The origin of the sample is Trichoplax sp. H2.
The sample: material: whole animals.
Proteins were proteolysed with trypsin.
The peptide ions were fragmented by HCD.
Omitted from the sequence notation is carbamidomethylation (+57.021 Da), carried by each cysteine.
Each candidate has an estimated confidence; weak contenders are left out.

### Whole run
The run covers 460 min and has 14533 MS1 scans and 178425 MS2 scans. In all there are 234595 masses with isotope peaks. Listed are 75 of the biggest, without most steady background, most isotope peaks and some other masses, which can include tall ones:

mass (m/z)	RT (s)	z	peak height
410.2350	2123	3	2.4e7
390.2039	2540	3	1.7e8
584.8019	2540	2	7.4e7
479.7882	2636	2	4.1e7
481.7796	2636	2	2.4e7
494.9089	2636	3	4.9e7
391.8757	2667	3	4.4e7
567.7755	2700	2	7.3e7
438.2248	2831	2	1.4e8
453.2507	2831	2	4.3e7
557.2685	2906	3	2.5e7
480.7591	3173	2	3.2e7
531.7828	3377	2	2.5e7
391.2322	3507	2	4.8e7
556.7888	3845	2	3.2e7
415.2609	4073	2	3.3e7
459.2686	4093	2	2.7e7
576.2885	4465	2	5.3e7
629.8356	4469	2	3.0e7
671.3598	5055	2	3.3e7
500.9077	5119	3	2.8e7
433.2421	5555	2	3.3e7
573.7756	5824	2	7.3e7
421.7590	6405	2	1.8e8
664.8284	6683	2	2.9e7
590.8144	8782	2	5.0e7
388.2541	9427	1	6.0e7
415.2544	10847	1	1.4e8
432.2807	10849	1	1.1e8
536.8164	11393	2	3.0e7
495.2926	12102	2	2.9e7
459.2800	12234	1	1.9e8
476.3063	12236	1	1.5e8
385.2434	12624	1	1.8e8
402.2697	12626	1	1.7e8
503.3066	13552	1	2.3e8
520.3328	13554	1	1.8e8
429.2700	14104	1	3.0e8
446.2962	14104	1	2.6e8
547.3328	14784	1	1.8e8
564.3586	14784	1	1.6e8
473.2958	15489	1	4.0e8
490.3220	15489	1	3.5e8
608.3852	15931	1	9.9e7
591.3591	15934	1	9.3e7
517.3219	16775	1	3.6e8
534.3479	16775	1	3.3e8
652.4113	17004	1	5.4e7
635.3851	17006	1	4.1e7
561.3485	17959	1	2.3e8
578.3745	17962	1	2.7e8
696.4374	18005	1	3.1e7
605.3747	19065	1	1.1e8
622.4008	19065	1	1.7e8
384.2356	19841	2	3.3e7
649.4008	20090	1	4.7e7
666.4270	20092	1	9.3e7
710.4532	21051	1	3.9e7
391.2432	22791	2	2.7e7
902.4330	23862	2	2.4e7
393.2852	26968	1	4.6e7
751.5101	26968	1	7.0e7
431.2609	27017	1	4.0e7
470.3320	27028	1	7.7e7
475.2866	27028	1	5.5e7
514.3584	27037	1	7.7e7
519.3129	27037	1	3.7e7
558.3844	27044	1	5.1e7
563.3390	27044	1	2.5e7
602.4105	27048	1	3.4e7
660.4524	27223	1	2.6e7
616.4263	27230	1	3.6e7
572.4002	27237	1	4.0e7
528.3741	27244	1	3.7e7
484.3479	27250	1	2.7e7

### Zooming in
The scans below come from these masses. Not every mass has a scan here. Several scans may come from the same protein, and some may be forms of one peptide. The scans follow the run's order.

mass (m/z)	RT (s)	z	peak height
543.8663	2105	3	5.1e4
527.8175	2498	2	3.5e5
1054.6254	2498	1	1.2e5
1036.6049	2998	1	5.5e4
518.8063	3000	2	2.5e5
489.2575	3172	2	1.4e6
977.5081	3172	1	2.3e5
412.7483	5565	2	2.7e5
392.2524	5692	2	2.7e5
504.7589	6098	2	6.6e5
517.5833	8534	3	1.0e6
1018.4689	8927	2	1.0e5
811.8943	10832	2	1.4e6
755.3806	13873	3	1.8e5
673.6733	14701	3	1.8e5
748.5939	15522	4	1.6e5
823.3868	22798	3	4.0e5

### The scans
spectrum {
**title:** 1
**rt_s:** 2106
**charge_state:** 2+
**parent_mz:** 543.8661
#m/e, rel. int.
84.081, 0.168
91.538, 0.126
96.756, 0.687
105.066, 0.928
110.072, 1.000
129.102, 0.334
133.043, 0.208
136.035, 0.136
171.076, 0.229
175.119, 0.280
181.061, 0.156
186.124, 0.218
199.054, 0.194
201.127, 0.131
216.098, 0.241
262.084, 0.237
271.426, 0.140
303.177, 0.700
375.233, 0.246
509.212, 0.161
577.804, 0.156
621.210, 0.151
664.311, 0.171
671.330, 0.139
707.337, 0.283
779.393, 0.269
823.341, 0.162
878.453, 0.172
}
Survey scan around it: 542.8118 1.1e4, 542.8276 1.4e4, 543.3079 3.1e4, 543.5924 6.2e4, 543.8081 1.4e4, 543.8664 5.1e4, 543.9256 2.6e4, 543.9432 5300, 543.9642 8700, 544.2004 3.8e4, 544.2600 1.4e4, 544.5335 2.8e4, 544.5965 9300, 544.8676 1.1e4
Assignments: -
Peptide candidates: not identified

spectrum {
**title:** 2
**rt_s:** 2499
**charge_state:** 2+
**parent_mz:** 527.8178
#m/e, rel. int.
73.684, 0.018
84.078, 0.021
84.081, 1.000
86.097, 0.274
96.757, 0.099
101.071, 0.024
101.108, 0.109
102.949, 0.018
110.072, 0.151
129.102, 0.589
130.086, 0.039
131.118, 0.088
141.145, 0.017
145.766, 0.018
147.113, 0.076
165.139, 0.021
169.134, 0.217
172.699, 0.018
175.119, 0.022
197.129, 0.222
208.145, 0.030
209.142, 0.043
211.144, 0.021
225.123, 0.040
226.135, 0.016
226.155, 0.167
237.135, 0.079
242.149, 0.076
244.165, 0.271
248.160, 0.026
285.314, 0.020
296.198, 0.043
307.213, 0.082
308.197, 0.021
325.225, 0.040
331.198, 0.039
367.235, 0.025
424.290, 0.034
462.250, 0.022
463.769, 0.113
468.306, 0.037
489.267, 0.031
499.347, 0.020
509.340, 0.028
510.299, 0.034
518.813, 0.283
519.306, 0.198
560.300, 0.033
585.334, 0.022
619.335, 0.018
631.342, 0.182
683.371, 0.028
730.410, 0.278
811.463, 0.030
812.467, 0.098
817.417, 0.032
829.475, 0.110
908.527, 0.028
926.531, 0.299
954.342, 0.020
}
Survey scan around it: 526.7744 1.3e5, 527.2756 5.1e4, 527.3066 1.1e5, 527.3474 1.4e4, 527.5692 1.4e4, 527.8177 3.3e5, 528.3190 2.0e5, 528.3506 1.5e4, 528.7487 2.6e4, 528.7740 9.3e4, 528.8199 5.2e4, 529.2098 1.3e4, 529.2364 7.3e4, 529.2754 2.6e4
Assignments: 84.08 is Imm-K-NH3, 101.11 is a1, 129.10 is y1-H2O, 130.09 is y1-NH3, 147.11 is y1, 169.13 is int. PV-CO, 197.13 is int. PV, 208.15 is b2-H2O, 226.16 is b2, 242.15 is int. VAA, 244.17 is y2, 296.20 is int. PVV, 307.21 is b3-H2O, 308.20 is b3-NH3, 325.23 is b3, 331.20 is y3, 367.24 is int. PVVA, 424.29 is b4, 463.77 is y10^2+, 489.27 is y5, 518.81 is p-H2O^2+, 519.31 is p-NH3^2+, 560.30 is y6, 631.34 is y7, 730.41 is y8, 811.46 is b9, 829.48 is y9, 908.53 is b10, 926.53 is y10
Peptide candidates:
1) KPVVAASASPK (99%)
From: DUF1279 domain-containing protein (TRIADDRAFT_30605, B3S7G3, Trichoplax adhaerens)

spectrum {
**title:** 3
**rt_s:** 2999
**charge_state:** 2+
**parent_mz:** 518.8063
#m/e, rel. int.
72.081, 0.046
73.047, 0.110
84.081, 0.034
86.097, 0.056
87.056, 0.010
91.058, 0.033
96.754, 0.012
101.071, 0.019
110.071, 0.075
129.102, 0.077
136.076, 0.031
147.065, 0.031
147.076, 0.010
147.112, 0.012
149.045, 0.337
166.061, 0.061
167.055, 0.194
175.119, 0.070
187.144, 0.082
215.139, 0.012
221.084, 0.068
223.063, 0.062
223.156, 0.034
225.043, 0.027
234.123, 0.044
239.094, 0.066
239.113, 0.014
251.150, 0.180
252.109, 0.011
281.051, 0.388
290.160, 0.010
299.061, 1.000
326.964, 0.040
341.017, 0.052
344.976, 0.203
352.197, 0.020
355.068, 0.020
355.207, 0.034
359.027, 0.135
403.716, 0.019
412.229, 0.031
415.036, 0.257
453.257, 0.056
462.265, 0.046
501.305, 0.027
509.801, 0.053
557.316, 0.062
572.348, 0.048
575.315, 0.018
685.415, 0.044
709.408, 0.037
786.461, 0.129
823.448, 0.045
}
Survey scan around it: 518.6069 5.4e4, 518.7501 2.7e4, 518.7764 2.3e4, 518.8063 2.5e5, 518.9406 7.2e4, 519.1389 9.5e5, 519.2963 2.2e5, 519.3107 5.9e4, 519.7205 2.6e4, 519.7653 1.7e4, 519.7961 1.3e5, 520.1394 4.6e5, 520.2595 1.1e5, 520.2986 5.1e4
Assignments: 72.08 is Imm-V, 84.08 is Imm-K-NH3, 86.10 is Imm-L/I, 110.07 is Imm-H, 175.12 is y1, 223.16 is a2, 251.15 is b2, 352.20 is b3, 453.26 is y7-H2O^2+, 462.27 is y7^2+, 509.80 is p-H2O^2+, 557.32 is y4, 685.42 is y5, 786.46 is y6
Peptide candidates:
1) LHTKPWVR (99%)
From: Hcy-binding domain-containing protein (TRIADDRAFT_63716, B3RR62, Trichoplax adhaerens)

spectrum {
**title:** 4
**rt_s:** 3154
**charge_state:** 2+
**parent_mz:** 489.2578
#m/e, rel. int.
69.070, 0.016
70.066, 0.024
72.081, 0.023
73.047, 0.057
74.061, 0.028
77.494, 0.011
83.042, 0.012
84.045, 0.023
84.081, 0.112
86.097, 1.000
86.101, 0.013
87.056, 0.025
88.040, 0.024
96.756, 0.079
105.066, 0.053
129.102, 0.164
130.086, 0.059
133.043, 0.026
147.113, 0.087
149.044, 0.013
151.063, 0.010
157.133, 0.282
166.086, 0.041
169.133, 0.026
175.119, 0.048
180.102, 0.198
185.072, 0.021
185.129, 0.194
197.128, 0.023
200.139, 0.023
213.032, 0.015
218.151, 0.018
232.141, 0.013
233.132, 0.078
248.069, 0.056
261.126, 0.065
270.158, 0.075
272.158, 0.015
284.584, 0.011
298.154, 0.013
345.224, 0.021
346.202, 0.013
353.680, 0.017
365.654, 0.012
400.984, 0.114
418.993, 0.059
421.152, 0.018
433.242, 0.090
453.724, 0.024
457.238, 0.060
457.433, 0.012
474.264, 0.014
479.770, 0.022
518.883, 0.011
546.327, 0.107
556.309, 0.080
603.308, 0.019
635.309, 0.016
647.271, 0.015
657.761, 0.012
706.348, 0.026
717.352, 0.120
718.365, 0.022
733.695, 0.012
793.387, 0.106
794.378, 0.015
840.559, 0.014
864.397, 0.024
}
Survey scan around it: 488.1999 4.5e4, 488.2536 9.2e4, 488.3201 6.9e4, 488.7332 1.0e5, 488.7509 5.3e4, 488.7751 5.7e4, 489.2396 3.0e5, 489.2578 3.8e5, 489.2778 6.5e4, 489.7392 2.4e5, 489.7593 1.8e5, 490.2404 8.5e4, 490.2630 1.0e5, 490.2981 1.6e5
Assignments: 84.05 is Imm-Q-NH3, 84.08 is Imm-K-NH3, 86.10 is Imm-L/I, 129.10 is y1-H2O, 130.09 is y1-NH3, 133.04 is Imm-C(cam), 147.11 is y1, 157.13 is a2, 185.13 is b2, 200.14 is y2-H2O, 218.15 is y2, 248.07 is int. SC, 272.16 is b3, 346.20 is y3, 353.68 is y6^2+, 433.24 is y4, 546.33 is y5, 706.35 is y6, 793.39 is y7
Peptide candidates:
1) LASCISQAK (99%)
From: Transcriptional regulatory protein (TRIADDRAFT_50096, B3RTD7, Trichoplax adhaerens)
Probably co-isolated: IM[+15.9949]NEEGLR/2 at m/z 489.24, with 175.12 is y1, 261.13 is b2, 345.22 is y3, 474.26 is y4, 603.31 is y5, 717.35 is y6

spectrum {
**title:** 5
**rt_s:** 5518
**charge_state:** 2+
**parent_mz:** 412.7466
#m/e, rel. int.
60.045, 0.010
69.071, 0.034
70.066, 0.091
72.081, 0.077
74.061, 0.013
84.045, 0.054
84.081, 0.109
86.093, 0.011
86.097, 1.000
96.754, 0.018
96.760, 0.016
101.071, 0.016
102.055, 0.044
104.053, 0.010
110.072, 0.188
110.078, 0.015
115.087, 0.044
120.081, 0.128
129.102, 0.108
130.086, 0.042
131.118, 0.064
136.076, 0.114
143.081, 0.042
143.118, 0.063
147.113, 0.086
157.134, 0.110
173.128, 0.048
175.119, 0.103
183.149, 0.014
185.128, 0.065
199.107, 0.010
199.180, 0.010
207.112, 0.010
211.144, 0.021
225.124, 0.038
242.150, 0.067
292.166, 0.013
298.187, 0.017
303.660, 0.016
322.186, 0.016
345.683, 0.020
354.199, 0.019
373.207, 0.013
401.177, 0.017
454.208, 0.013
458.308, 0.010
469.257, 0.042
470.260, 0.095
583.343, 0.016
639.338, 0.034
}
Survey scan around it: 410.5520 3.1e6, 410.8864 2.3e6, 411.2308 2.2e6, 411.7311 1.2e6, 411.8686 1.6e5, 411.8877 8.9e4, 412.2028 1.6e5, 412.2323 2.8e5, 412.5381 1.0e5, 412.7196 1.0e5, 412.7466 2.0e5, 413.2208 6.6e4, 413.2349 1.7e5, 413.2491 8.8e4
Assignments: 70.07 is Imm-P, 84.05 is Imm-E-H2O, 84.08 is Imm-K-NH3, 86.10 is Imm-L/I, 101.07 is Imm-Q, 102.06 is Imm-E, 129.10 is y1-H2O, 130.09 is y1-NH3, 147.11 is y1, 183.15 is int. LP-CO, 211.14 is int. LP, 225.12 is b2-NH3, 242.15 is b2, 373.21 is y3, 470.26 is y4, 583.34 is y5
Peptide candidates:
1) IQLPPEK (90%)
From: Gamma-aminobutyric acid receptor-associated protein-like 2 (TRIADDRAFT_35852, B3RVL5, Trichoplax adhaerens)

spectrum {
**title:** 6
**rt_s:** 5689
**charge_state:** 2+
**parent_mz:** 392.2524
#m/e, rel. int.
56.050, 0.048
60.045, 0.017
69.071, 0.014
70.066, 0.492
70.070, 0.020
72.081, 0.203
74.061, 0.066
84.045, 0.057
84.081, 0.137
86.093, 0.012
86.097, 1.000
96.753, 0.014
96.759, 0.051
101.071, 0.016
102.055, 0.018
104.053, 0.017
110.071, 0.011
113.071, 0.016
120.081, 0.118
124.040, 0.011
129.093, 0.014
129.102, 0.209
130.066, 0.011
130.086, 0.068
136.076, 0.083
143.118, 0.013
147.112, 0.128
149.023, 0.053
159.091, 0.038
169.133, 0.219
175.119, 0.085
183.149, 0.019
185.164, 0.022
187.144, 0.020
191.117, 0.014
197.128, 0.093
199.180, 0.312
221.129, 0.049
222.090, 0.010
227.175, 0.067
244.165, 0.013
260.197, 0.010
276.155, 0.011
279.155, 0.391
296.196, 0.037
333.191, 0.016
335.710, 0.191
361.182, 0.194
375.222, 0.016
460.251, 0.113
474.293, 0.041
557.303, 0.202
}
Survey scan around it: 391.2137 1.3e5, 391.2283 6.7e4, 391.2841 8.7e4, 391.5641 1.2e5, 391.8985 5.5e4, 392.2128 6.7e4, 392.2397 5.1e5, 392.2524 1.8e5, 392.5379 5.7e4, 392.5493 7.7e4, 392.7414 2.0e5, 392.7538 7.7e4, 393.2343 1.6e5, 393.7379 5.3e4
Assignments: 70.07 is Imm-P, 72.08 is Imm-V, 84.05 is Imm-E-H2O, 84.08 is Imm-K-NH3, 86.10 is Imm-L/I, 102.06 is Imm-E, 129.10 is y1-H2O, 130.09 is y1-NH3, 147.11 is y1, 169.13 is int. PV-CO, 183.15 is a2, 197.13 is int. PV, 276.16 is y2, 296.20 is int. PVV, 335.71 is y6^2+, 375.22 is y3, 474.29 is y4
Peptide candidates:
1) IPVVVEK (75%)
From: Gamma-aminobutyric acid receptor-associated protein-like 2 (TRIADDRAFT_35852, B3RVL5, Trichoplax adhaerens), if the peptide is right

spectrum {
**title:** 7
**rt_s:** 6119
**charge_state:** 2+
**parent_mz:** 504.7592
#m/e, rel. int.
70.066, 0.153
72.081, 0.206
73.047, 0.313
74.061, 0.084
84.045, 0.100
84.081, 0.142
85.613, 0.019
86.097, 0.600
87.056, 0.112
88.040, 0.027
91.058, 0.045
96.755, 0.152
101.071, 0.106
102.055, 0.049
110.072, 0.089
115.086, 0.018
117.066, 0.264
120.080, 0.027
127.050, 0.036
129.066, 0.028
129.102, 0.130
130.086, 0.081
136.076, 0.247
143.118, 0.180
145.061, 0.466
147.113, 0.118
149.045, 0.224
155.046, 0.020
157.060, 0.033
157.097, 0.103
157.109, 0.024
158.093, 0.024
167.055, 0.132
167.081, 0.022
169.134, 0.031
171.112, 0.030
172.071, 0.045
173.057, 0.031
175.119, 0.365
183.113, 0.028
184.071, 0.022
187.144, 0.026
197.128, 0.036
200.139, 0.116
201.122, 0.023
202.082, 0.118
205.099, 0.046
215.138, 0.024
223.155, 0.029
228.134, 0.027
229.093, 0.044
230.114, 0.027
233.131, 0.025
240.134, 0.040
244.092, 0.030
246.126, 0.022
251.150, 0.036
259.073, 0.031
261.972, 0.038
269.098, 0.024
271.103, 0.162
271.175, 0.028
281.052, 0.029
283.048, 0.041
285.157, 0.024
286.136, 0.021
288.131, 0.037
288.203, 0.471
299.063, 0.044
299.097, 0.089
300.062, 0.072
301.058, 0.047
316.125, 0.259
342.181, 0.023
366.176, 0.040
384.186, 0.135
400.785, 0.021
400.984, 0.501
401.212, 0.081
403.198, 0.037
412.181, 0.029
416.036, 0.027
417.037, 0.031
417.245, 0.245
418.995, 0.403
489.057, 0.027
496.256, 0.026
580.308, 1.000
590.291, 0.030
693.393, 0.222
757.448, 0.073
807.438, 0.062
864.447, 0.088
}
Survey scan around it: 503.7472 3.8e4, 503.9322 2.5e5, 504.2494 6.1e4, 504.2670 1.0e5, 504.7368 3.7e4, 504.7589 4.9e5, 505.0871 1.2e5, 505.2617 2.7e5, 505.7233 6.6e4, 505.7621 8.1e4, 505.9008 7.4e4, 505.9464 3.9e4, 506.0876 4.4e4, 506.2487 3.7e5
Assignments: 84.05 is Imm-E-H2O, 86.10 is Imm-L/I, 87.06 is Imm-N, 102.06 is Imm-E, 117.07 is a2, 127.05 is b2-H2O, 136.08 is Imm-Y, 145.06 is b2, 157.11 is y1-H2O, 158.09 is y1-NH3, 172.07 is int. GN, 175.12 is y1, 184.07 is b3-H2O, 200.14 is int. NI-CO, 202.08 is b3, 228.13 is int. NI, 229.09 is int. GGN, 271.18 is y2-NH3, 285.16 is int. GNI, 288.13 is a4, 288.20 is y2, 299.10 is b4-NH3, 316.13 is b4, 412.18 is b5-NH3, 417.25 is y3, 580.31 is y4, 693.39 is y5, 807.44 is y6
Peptide candidates:
1) SGGNIYELR (99%)
From: NIPSNAP domain-containing protein (TRIADDRAFT_5705, B3RJL6, Trichoplax adhaerens)

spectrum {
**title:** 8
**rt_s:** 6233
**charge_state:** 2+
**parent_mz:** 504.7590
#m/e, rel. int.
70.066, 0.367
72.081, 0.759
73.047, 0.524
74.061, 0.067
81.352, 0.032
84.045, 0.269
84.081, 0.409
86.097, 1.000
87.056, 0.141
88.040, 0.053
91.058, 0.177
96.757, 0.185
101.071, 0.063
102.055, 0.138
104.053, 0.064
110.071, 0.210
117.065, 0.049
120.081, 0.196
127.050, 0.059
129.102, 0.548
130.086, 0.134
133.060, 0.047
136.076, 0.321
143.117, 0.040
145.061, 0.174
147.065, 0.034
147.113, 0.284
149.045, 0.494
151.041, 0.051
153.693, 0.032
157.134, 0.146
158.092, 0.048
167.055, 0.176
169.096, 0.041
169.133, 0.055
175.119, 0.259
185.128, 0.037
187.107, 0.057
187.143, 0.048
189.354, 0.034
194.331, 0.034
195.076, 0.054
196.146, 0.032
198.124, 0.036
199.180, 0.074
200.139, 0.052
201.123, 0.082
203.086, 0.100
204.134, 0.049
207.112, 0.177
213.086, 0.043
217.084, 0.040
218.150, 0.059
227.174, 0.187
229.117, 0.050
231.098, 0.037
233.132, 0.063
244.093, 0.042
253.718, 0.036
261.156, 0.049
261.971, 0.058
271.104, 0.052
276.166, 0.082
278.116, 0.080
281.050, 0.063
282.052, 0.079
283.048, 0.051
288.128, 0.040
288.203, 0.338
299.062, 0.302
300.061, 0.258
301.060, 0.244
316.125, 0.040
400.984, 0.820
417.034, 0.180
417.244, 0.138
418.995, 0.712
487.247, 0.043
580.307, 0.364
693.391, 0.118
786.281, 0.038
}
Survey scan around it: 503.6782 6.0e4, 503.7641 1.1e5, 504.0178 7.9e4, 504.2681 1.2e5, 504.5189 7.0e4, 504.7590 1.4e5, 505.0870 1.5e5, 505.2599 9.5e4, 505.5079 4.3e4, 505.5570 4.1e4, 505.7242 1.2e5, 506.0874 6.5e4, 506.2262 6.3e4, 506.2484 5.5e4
Same precursor as scan 7, but 2 min later. Shared peaks include scan 7's b2, b4, y1, y2, y3, y4 and y5.
Assignments: 84.05 is Imm-E-H2O, 86.10 is Imm-L/I, 87.06 is Imm-N, 102.06 is Imm-E, 117.07 is a2, 127.05 is b2-H2O, 136.08 is Imm-Y, 145.06 is b2, 158.09 is y1-NH3, 175.12 is y1, 288.13 is a4, 288.20 is y2, 316.13 is b4, 417.24 is y3, 580.31 is y4, 693.39 is y5
Peptide candidates:
1) SGGNIYELR (99%)
From: NIPSNAP domain-containing protein (TRIADDRAFT_5705, B3RJL6, Trichoplax adhaerens)

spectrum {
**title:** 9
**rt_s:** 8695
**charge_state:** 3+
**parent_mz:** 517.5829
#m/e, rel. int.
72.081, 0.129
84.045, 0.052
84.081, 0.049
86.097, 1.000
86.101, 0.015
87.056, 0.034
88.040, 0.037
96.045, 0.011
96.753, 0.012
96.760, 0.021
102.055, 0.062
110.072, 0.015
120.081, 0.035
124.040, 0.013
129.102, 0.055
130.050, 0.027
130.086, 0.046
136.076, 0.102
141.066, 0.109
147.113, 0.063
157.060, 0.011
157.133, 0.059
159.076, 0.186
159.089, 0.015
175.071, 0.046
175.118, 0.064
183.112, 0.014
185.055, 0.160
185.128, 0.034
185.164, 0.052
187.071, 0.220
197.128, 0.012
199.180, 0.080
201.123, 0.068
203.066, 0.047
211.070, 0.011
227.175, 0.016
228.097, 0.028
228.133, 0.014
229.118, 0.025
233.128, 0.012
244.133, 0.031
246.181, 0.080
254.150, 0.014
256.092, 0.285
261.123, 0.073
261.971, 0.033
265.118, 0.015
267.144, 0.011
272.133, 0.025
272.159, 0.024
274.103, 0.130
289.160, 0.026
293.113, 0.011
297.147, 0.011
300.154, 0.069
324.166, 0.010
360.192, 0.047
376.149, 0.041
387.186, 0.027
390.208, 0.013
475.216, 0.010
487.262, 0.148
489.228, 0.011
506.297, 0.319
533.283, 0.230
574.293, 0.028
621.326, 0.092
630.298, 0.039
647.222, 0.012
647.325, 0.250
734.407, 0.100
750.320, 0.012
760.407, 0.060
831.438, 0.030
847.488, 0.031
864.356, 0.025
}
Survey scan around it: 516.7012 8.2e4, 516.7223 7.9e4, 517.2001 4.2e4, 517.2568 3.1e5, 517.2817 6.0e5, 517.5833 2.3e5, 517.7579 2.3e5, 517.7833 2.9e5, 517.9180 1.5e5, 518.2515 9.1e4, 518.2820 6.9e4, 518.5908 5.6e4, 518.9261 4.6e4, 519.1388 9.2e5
Assignments: 84.05 is Imm-E-H2O, 86.10 is Imm-L/I, 87.06 is Imm-N, 88.04 is Imm-D, 102.06 is Imm-E, 136.08 is Imm-Y, 159.09 is Imm-W, 175.12 is y1, 244.13 is y5^2+, 272.13 is b2, 390.21 is y4, 487.26 is y5, 489.23 is b7^2+, 574.29 is y6, 750.32 is b5, 864.36 is b6
Peptide candidates:
1) RDYWENLSPASGR (99%)
From: Hcy-binding domain-containing protein (TRIADDRAFT_63716, B3RR62, Trichoplax adhaerens)
Probably co-isolated: DSAINPFNR/2 at m/z 517.26, with 203.07 is b2, 274.10 is b3, 289.16 is y2, 387.19 is b4, 533.28 is y4, 647.33 is y5, 760.41 is y6, 831.44 is y7

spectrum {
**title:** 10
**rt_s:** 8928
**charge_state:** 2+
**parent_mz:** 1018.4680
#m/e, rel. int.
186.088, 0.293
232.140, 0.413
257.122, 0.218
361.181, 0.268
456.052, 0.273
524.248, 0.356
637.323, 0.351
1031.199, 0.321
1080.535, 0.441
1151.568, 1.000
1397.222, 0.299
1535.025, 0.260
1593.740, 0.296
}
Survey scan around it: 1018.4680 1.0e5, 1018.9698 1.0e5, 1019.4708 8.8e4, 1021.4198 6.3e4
Assignments: 186.09 is b2, 232.14 is y2, 257.12 is b3, 361.18 is y3, 524.25 is y4, 637.32 is y5, 1080.54 is y9, 1151.57 is y10, 1593.74 is y14
Peptide candidates:
1) NAAGENNDVATDQVLYEGR (99%)
From: Transcriptional regulatory protein (TRIADDRAFT_50096, B3RTD7, Trichoplax adhaerens)

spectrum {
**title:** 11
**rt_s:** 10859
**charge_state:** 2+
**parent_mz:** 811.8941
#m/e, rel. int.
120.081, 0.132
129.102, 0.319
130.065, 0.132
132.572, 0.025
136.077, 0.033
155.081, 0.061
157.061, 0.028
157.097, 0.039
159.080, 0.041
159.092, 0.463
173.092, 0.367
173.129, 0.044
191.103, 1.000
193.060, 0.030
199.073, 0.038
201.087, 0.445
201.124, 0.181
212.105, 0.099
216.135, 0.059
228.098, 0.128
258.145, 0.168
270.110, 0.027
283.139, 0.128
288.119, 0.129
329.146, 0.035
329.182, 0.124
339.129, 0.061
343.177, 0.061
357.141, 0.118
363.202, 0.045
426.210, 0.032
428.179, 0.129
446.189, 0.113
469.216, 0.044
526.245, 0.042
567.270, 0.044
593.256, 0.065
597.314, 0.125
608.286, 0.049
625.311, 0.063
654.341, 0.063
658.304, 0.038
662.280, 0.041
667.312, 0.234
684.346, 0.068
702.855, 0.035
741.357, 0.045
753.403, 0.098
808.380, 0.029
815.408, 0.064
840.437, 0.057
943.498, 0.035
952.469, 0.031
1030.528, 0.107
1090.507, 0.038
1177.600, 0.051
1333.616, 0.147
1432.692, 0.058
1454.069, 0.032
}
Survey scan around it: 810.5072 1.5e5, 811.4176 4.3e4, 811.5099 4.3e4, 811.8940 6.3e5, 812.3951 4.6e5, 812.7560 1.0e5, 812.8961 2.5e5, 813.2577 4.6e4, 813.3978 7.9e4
Assignments: 120.08 is Imm-F, 129.10 is int. GV-CO, 157.10 is int. GV, 159.09 is Imm-W, 173.09 is a2, 173.13 is int. VT-CO, 191.10 is y2, 201.09 is b2, 201.12 is int. VT, 212.11 is int. PN, 216.14 is int. SK, 258.15 is int. GVT, 270.11 is b3-H2O, 283.14 is int. PNA, 288.12 is b3, 329.18 is y4-H2O, 343.18 is int. WGV, 357.14 is b4-H2O, 363.20 is int. FSK, 428.18 is b5-H2O, 446.19 is b5, 469.22 is int. PNAW, 593.26 is b6, 625.31 is int. PNAWGV, 658.30 is b13-H2O^2+, 662.28 is b7-H2O, 667.31 is b13^2+, 702.86 is y14-H2O^2+, 808.38 is b8, 815.41 is y8, 943.50 is y9, 1030.53 is y10, 1090.51 is b11, 1177.60 is y11, 1333.62 is b13, 1432.69 is b14
Peptide candidates:
1) AESSAFSKPNAWGVTA (99%)
From: Hcy-binding domain-containing protein (TRIADDRAFT_63716, B3RR62, Trichoplax adhaerens)

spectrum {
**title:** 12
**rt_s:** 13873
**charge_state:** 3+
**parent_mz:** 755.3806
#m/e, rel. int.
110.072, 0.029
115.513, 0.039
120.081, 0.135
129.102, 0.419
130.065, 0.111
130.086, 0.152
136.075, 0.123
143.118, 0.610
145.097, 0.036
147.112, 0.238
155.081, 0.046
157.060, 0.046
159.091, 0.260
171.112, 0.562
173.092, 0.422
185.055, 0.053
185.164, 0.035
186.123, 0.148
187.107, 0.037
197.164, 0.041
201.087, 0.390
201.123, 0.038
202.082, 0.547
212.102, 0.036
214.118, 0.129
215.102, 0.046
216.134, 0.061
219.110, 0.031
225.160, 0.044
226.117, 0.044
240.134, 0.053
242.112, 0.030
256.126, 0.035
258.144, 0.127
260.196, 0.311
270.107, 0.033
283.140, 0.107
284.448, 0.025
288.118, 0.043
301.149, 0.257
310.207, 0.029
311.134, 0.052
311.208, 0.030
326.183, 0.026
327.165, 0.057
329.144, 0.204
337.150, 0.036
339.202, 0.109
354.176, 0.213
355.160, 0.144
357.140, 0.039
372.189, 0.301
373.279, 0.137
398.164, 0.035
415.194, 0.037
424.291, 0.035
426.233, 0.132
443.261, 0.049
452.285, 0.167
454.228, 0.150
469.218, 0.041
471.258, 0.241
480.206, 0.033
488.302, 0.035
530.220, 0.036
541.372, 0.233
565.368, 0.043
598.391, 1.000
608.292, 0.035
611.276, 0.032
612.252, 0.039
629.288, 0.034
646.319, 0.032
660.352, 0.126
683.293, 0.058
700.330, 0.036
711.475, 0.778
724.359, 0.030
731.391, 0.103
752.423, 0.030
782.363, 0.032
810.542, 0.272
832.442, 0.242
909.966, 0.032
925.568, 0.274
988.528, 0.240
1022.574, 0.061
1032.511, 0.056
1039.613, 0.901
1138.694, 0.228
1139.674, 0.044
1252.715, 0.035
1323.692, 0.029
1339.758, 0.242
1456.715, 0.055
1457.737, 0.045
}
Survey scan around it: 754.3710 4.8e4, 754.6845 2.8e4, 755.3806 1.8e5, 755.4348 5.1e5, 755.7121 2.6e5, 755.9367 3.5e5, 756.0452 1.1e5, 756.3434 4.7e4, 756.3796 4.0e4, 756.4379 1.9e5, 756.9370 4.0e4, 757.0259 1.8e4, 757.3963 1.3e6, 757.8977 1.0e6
Relative to scan 11, the neutral mass is about 641.35 Da heavier. Shared peaks include that scan's b2 and b3. Shifted by that mass: that scan's y2 to 832.44 (y8 here).
Assignments: 120.08 is Imm-F, 129.10 is y1-H2O, 130.09 is y1-NH3, 147.11 is y1, 159.09 is Imm-W, 173.09 is a2, 201.09 is b2, 260.20 is y2, 270.11 is b3-H2O, 283.14 is int. PNA, 288.12 is b3, 357.14 is b4-H2O, 373.28 is y3, 469.22 is int. PNAW, 488.30 is y4, 660.35 is y6, 731.39 is y7, 832.44 is y8, 909.97 is y17^2+, 988.53 is y10, 1032.51 is y20^2+, 1456.72 is y14
Peptide candidates:
1) AESSAFSKPNAWGVTAGDDLLK (99%)
From: Hcy-binding domain-containing protein (TRIADDRAFT_63716, B3RR62, Trichoplax adhaerens)
Probably co-isolated: AVSNVNDVIGPALIK/2 at m/z 755.43, with 171.11 is b2, 258.14 is b3, 372.19 is b4, 471.26 is b5, 541.37 is y5, 598.39 is y6, 711.48 is y7, 810.54 is y8, 925.57 is y9, 1039.61 is y10, 1252.72 is y12, 1339.76 is y13

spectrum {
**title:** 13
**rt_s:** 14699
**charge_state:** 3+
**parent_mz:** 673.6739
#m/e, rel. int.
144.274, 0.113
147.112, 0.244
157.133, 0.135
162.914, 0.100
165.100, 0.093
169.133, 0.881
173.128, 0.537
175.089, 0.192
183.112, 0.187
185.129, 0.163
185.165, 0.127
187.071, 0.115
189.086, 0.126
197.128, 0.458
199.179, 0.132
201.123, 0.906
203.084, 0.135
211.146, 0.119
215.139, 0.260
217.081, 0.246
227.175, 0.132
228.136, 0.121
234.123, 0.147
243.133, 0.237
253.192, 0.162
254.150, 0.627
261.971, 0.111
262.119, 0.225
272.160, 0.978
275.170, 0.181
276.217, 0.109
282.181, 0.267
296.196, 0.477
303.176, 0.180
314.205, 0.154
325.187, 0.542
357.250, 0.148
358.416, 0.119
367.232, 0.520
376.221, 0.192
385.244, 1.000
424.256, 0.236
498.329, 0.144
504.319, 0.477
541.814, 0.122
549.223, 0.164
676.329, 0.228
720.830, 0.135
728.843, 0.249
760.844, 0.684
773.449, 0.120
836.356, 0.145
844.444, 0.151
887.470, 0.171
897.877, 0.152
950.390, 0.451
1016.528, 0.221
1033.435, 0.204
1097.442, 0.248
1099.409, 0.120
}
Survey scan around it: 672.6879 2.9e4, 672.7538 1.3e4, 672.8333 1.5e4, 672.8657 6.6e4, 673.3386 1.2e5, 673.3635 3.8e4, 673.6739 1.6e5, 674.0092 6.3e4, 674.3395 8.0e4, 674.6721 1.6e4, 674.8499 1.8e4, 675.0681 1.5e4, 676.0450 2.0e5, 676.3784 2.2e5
Assignments: -
Peptide candidates: no confident match

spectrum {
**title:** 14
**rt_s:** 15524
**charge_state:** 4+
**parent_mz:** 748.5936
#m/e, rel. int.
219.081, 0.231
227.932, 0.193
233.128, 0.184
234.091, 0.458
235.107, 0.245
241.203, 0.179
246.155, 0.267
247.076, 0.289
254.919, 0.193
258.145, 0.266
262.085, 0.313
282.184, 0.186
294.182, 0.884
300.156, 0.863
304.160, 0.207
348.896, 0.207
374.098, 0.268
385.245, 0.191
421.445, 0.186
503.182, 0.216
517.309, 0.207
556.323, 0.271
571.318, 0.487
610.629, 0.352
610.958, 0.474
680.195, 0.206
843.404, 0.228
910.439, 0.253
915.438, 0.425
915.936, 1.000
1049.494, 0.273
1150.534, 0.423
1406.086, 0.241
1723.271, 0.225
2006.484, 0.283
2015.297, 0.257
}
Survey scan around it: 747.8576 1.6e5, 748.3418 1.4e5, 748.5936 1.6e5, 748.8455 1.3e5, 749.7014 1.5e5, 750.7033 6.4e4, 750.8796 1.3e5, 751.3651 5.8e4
Assignments: -
Peptide candidates: no peptide assigned

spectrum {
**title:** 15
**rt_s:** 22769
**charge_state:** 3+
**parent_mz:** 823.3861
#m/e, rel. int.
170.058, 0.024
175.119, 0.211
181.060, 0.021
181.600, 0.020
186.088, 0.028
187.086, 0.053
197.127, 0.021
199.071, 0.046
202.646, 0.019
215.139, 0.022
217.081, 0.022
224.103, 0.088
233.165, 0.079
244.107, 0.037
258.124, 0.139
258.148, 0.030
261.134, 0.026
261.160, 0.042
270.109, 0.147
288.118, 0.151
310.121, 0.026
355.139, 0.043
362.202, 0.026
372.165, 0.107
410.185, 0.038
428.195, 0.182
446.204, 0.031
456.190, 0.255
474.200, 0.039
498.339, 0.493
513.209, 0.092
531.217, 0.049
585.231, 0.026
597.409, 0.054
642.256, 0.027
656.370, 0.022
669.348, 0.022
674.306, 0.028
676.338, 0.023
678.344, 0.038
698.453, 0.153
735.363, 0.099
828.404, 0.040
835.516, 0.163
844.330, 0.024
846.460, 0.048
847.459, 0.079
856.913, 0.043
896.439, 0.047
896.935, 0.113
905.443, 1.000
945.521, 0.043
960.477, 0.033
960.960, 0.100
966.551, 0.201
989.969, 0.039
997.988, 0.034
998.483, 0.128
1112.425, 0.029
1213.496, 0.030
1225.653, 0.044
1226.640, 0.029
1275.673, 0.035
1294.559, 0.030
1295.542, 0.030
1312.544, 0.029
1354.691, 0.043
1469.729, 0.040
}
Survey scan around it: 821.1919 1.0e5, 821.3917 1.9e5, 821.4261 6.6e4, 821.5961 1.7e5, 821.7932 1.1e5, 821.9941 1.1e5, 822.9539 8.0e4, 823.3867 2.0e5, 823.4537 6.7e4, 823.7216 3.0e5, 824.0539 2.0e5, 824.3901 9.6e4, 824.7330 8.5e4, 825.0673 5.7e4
Assignments: 175.12 is y1, 186.09 is int. GQ, 197.13 is int. VP, 199.07 is b2-H2O, 217.08 is b2, 244.11 is int. WG, 258.12 is int. AW, 270.11 is b3-H2O, 288.12 is b3, 372.17 is int. WGQ, 446.20 is a4, 456.19 is b4-H2O, 474.20 is b4, 498.34 is y4, 513.21 is b5-H2O, 531.22 is b5, 585.23 is int. PGWDE, 597.41 is y5, 642.26 is b6-NH3, 669.35 is y11-NH3^2+, 698.45 is y6, 735.36 is y12^2+, 828.40 is y13^2+, 835.52 is y7, 856.91 is y14^2+, 896.44 is y15-H2O^2+, 896.94 is y15-NH3^2+, 905.44 is y15^2+, 960.48 is y16-H2O^2+, 960.96 is y16-NH3^2+, 966.55 is y8, 997.99 is y17^2+, 1225.65 is y10, 1354.69 is y11, 1469.73 is y12
Peptide candidates:
1) ESAWGQPGWDECVMHTVPLIR (99%)
From: NIPSNAP domain-containing protein (TRIADDRAFT_5705, B3RJL6, Trichoplax adhaerens)

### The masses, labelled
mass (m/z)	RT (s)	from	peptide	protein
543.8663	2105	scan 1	unknown	-
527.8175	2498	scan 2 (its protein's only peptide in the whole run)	KPVVAASASPK	DUF1279 domain-containing protein (B3S7G3) (rests on one peptide)
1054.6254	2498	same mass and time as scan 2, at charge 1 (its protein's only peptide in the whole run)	KPVVAASASPK	DUF1279 domain-containing protein (B3S7G3) (rests on one peptide)
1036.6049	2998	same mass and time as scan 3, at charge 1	LHTKPWVR	Hcy-binding domain-containing protein (B3RR62)
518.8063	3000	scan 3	LHTKPWVR	Hcy-binding domain-containing protein (B3RR62)
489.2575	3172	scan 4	LASCISQAK	Transcriptional regulatory protein (B3RTD7)
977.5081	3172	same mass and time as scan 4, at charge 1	LASCISQAK	Transcriptional regulatory protein (B3RTD7)
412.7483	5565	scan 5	IQLPPEK	Gamma-aminobutyric acid receptor-associated protein-like 2 (B3RVL5)
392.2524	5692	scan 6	IPVVVEK (uncertain)	Gamma-aminobutyric acid receptor-associated protein-like 2 (B3RVL5), if the peptide is right
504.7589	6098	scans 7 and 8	SGGNIYELR	NIPSNAP domain-containing protein (B3RJL6)
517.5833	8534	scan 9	RDYWENLSPASGR	Hcy-binding domain-containing protein (B3RR62)
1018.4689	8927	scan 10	NAAGENNDVATDQVLYEGR	Transcriptional regulatory protein (B3RTD7)
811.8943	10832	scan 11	AESSAFSKPNAWGVTA	Hcy-binding domain-containing protein (B3RR62)
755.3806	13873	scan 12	AESSAFSKPNAWGVTAGDDLLK	Hcy-binding domain-containing protein (B3RR62)
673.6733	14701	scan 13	unknown	-
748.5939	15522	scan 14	unknown	-
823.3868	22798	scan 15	ESAWGQPGWDECVMHTVPLIR	NIPSNAP domain-containing protein (B3RJL6)

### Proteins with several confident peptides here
- Scans 3, 9, 11 and 12: 4 peptides of Hcy-binding domain-containing protein (TRIADDRAFT_63716, B3RR62, Trichoplax adhaerens). These scans cover residues 377-384 and 389-423 of its 441 residues.
- Scans 4 and 10: 2 peptides of Transcriptional regulatory protein (TRIADDRAFT_50096, B3RTD7, Trichoplax adhaerens). These scans cover residues 49-57 and 72-90 of its 232 residues.
- Scans 7, 8 and 15: 2 peptides of NIPSNAP domain-containing protein (TRIADDRAFT_5705, B3RJL6, Trichoplax adhaerens). These scans cover residues 74-82 and 142-162 of its 171 residues.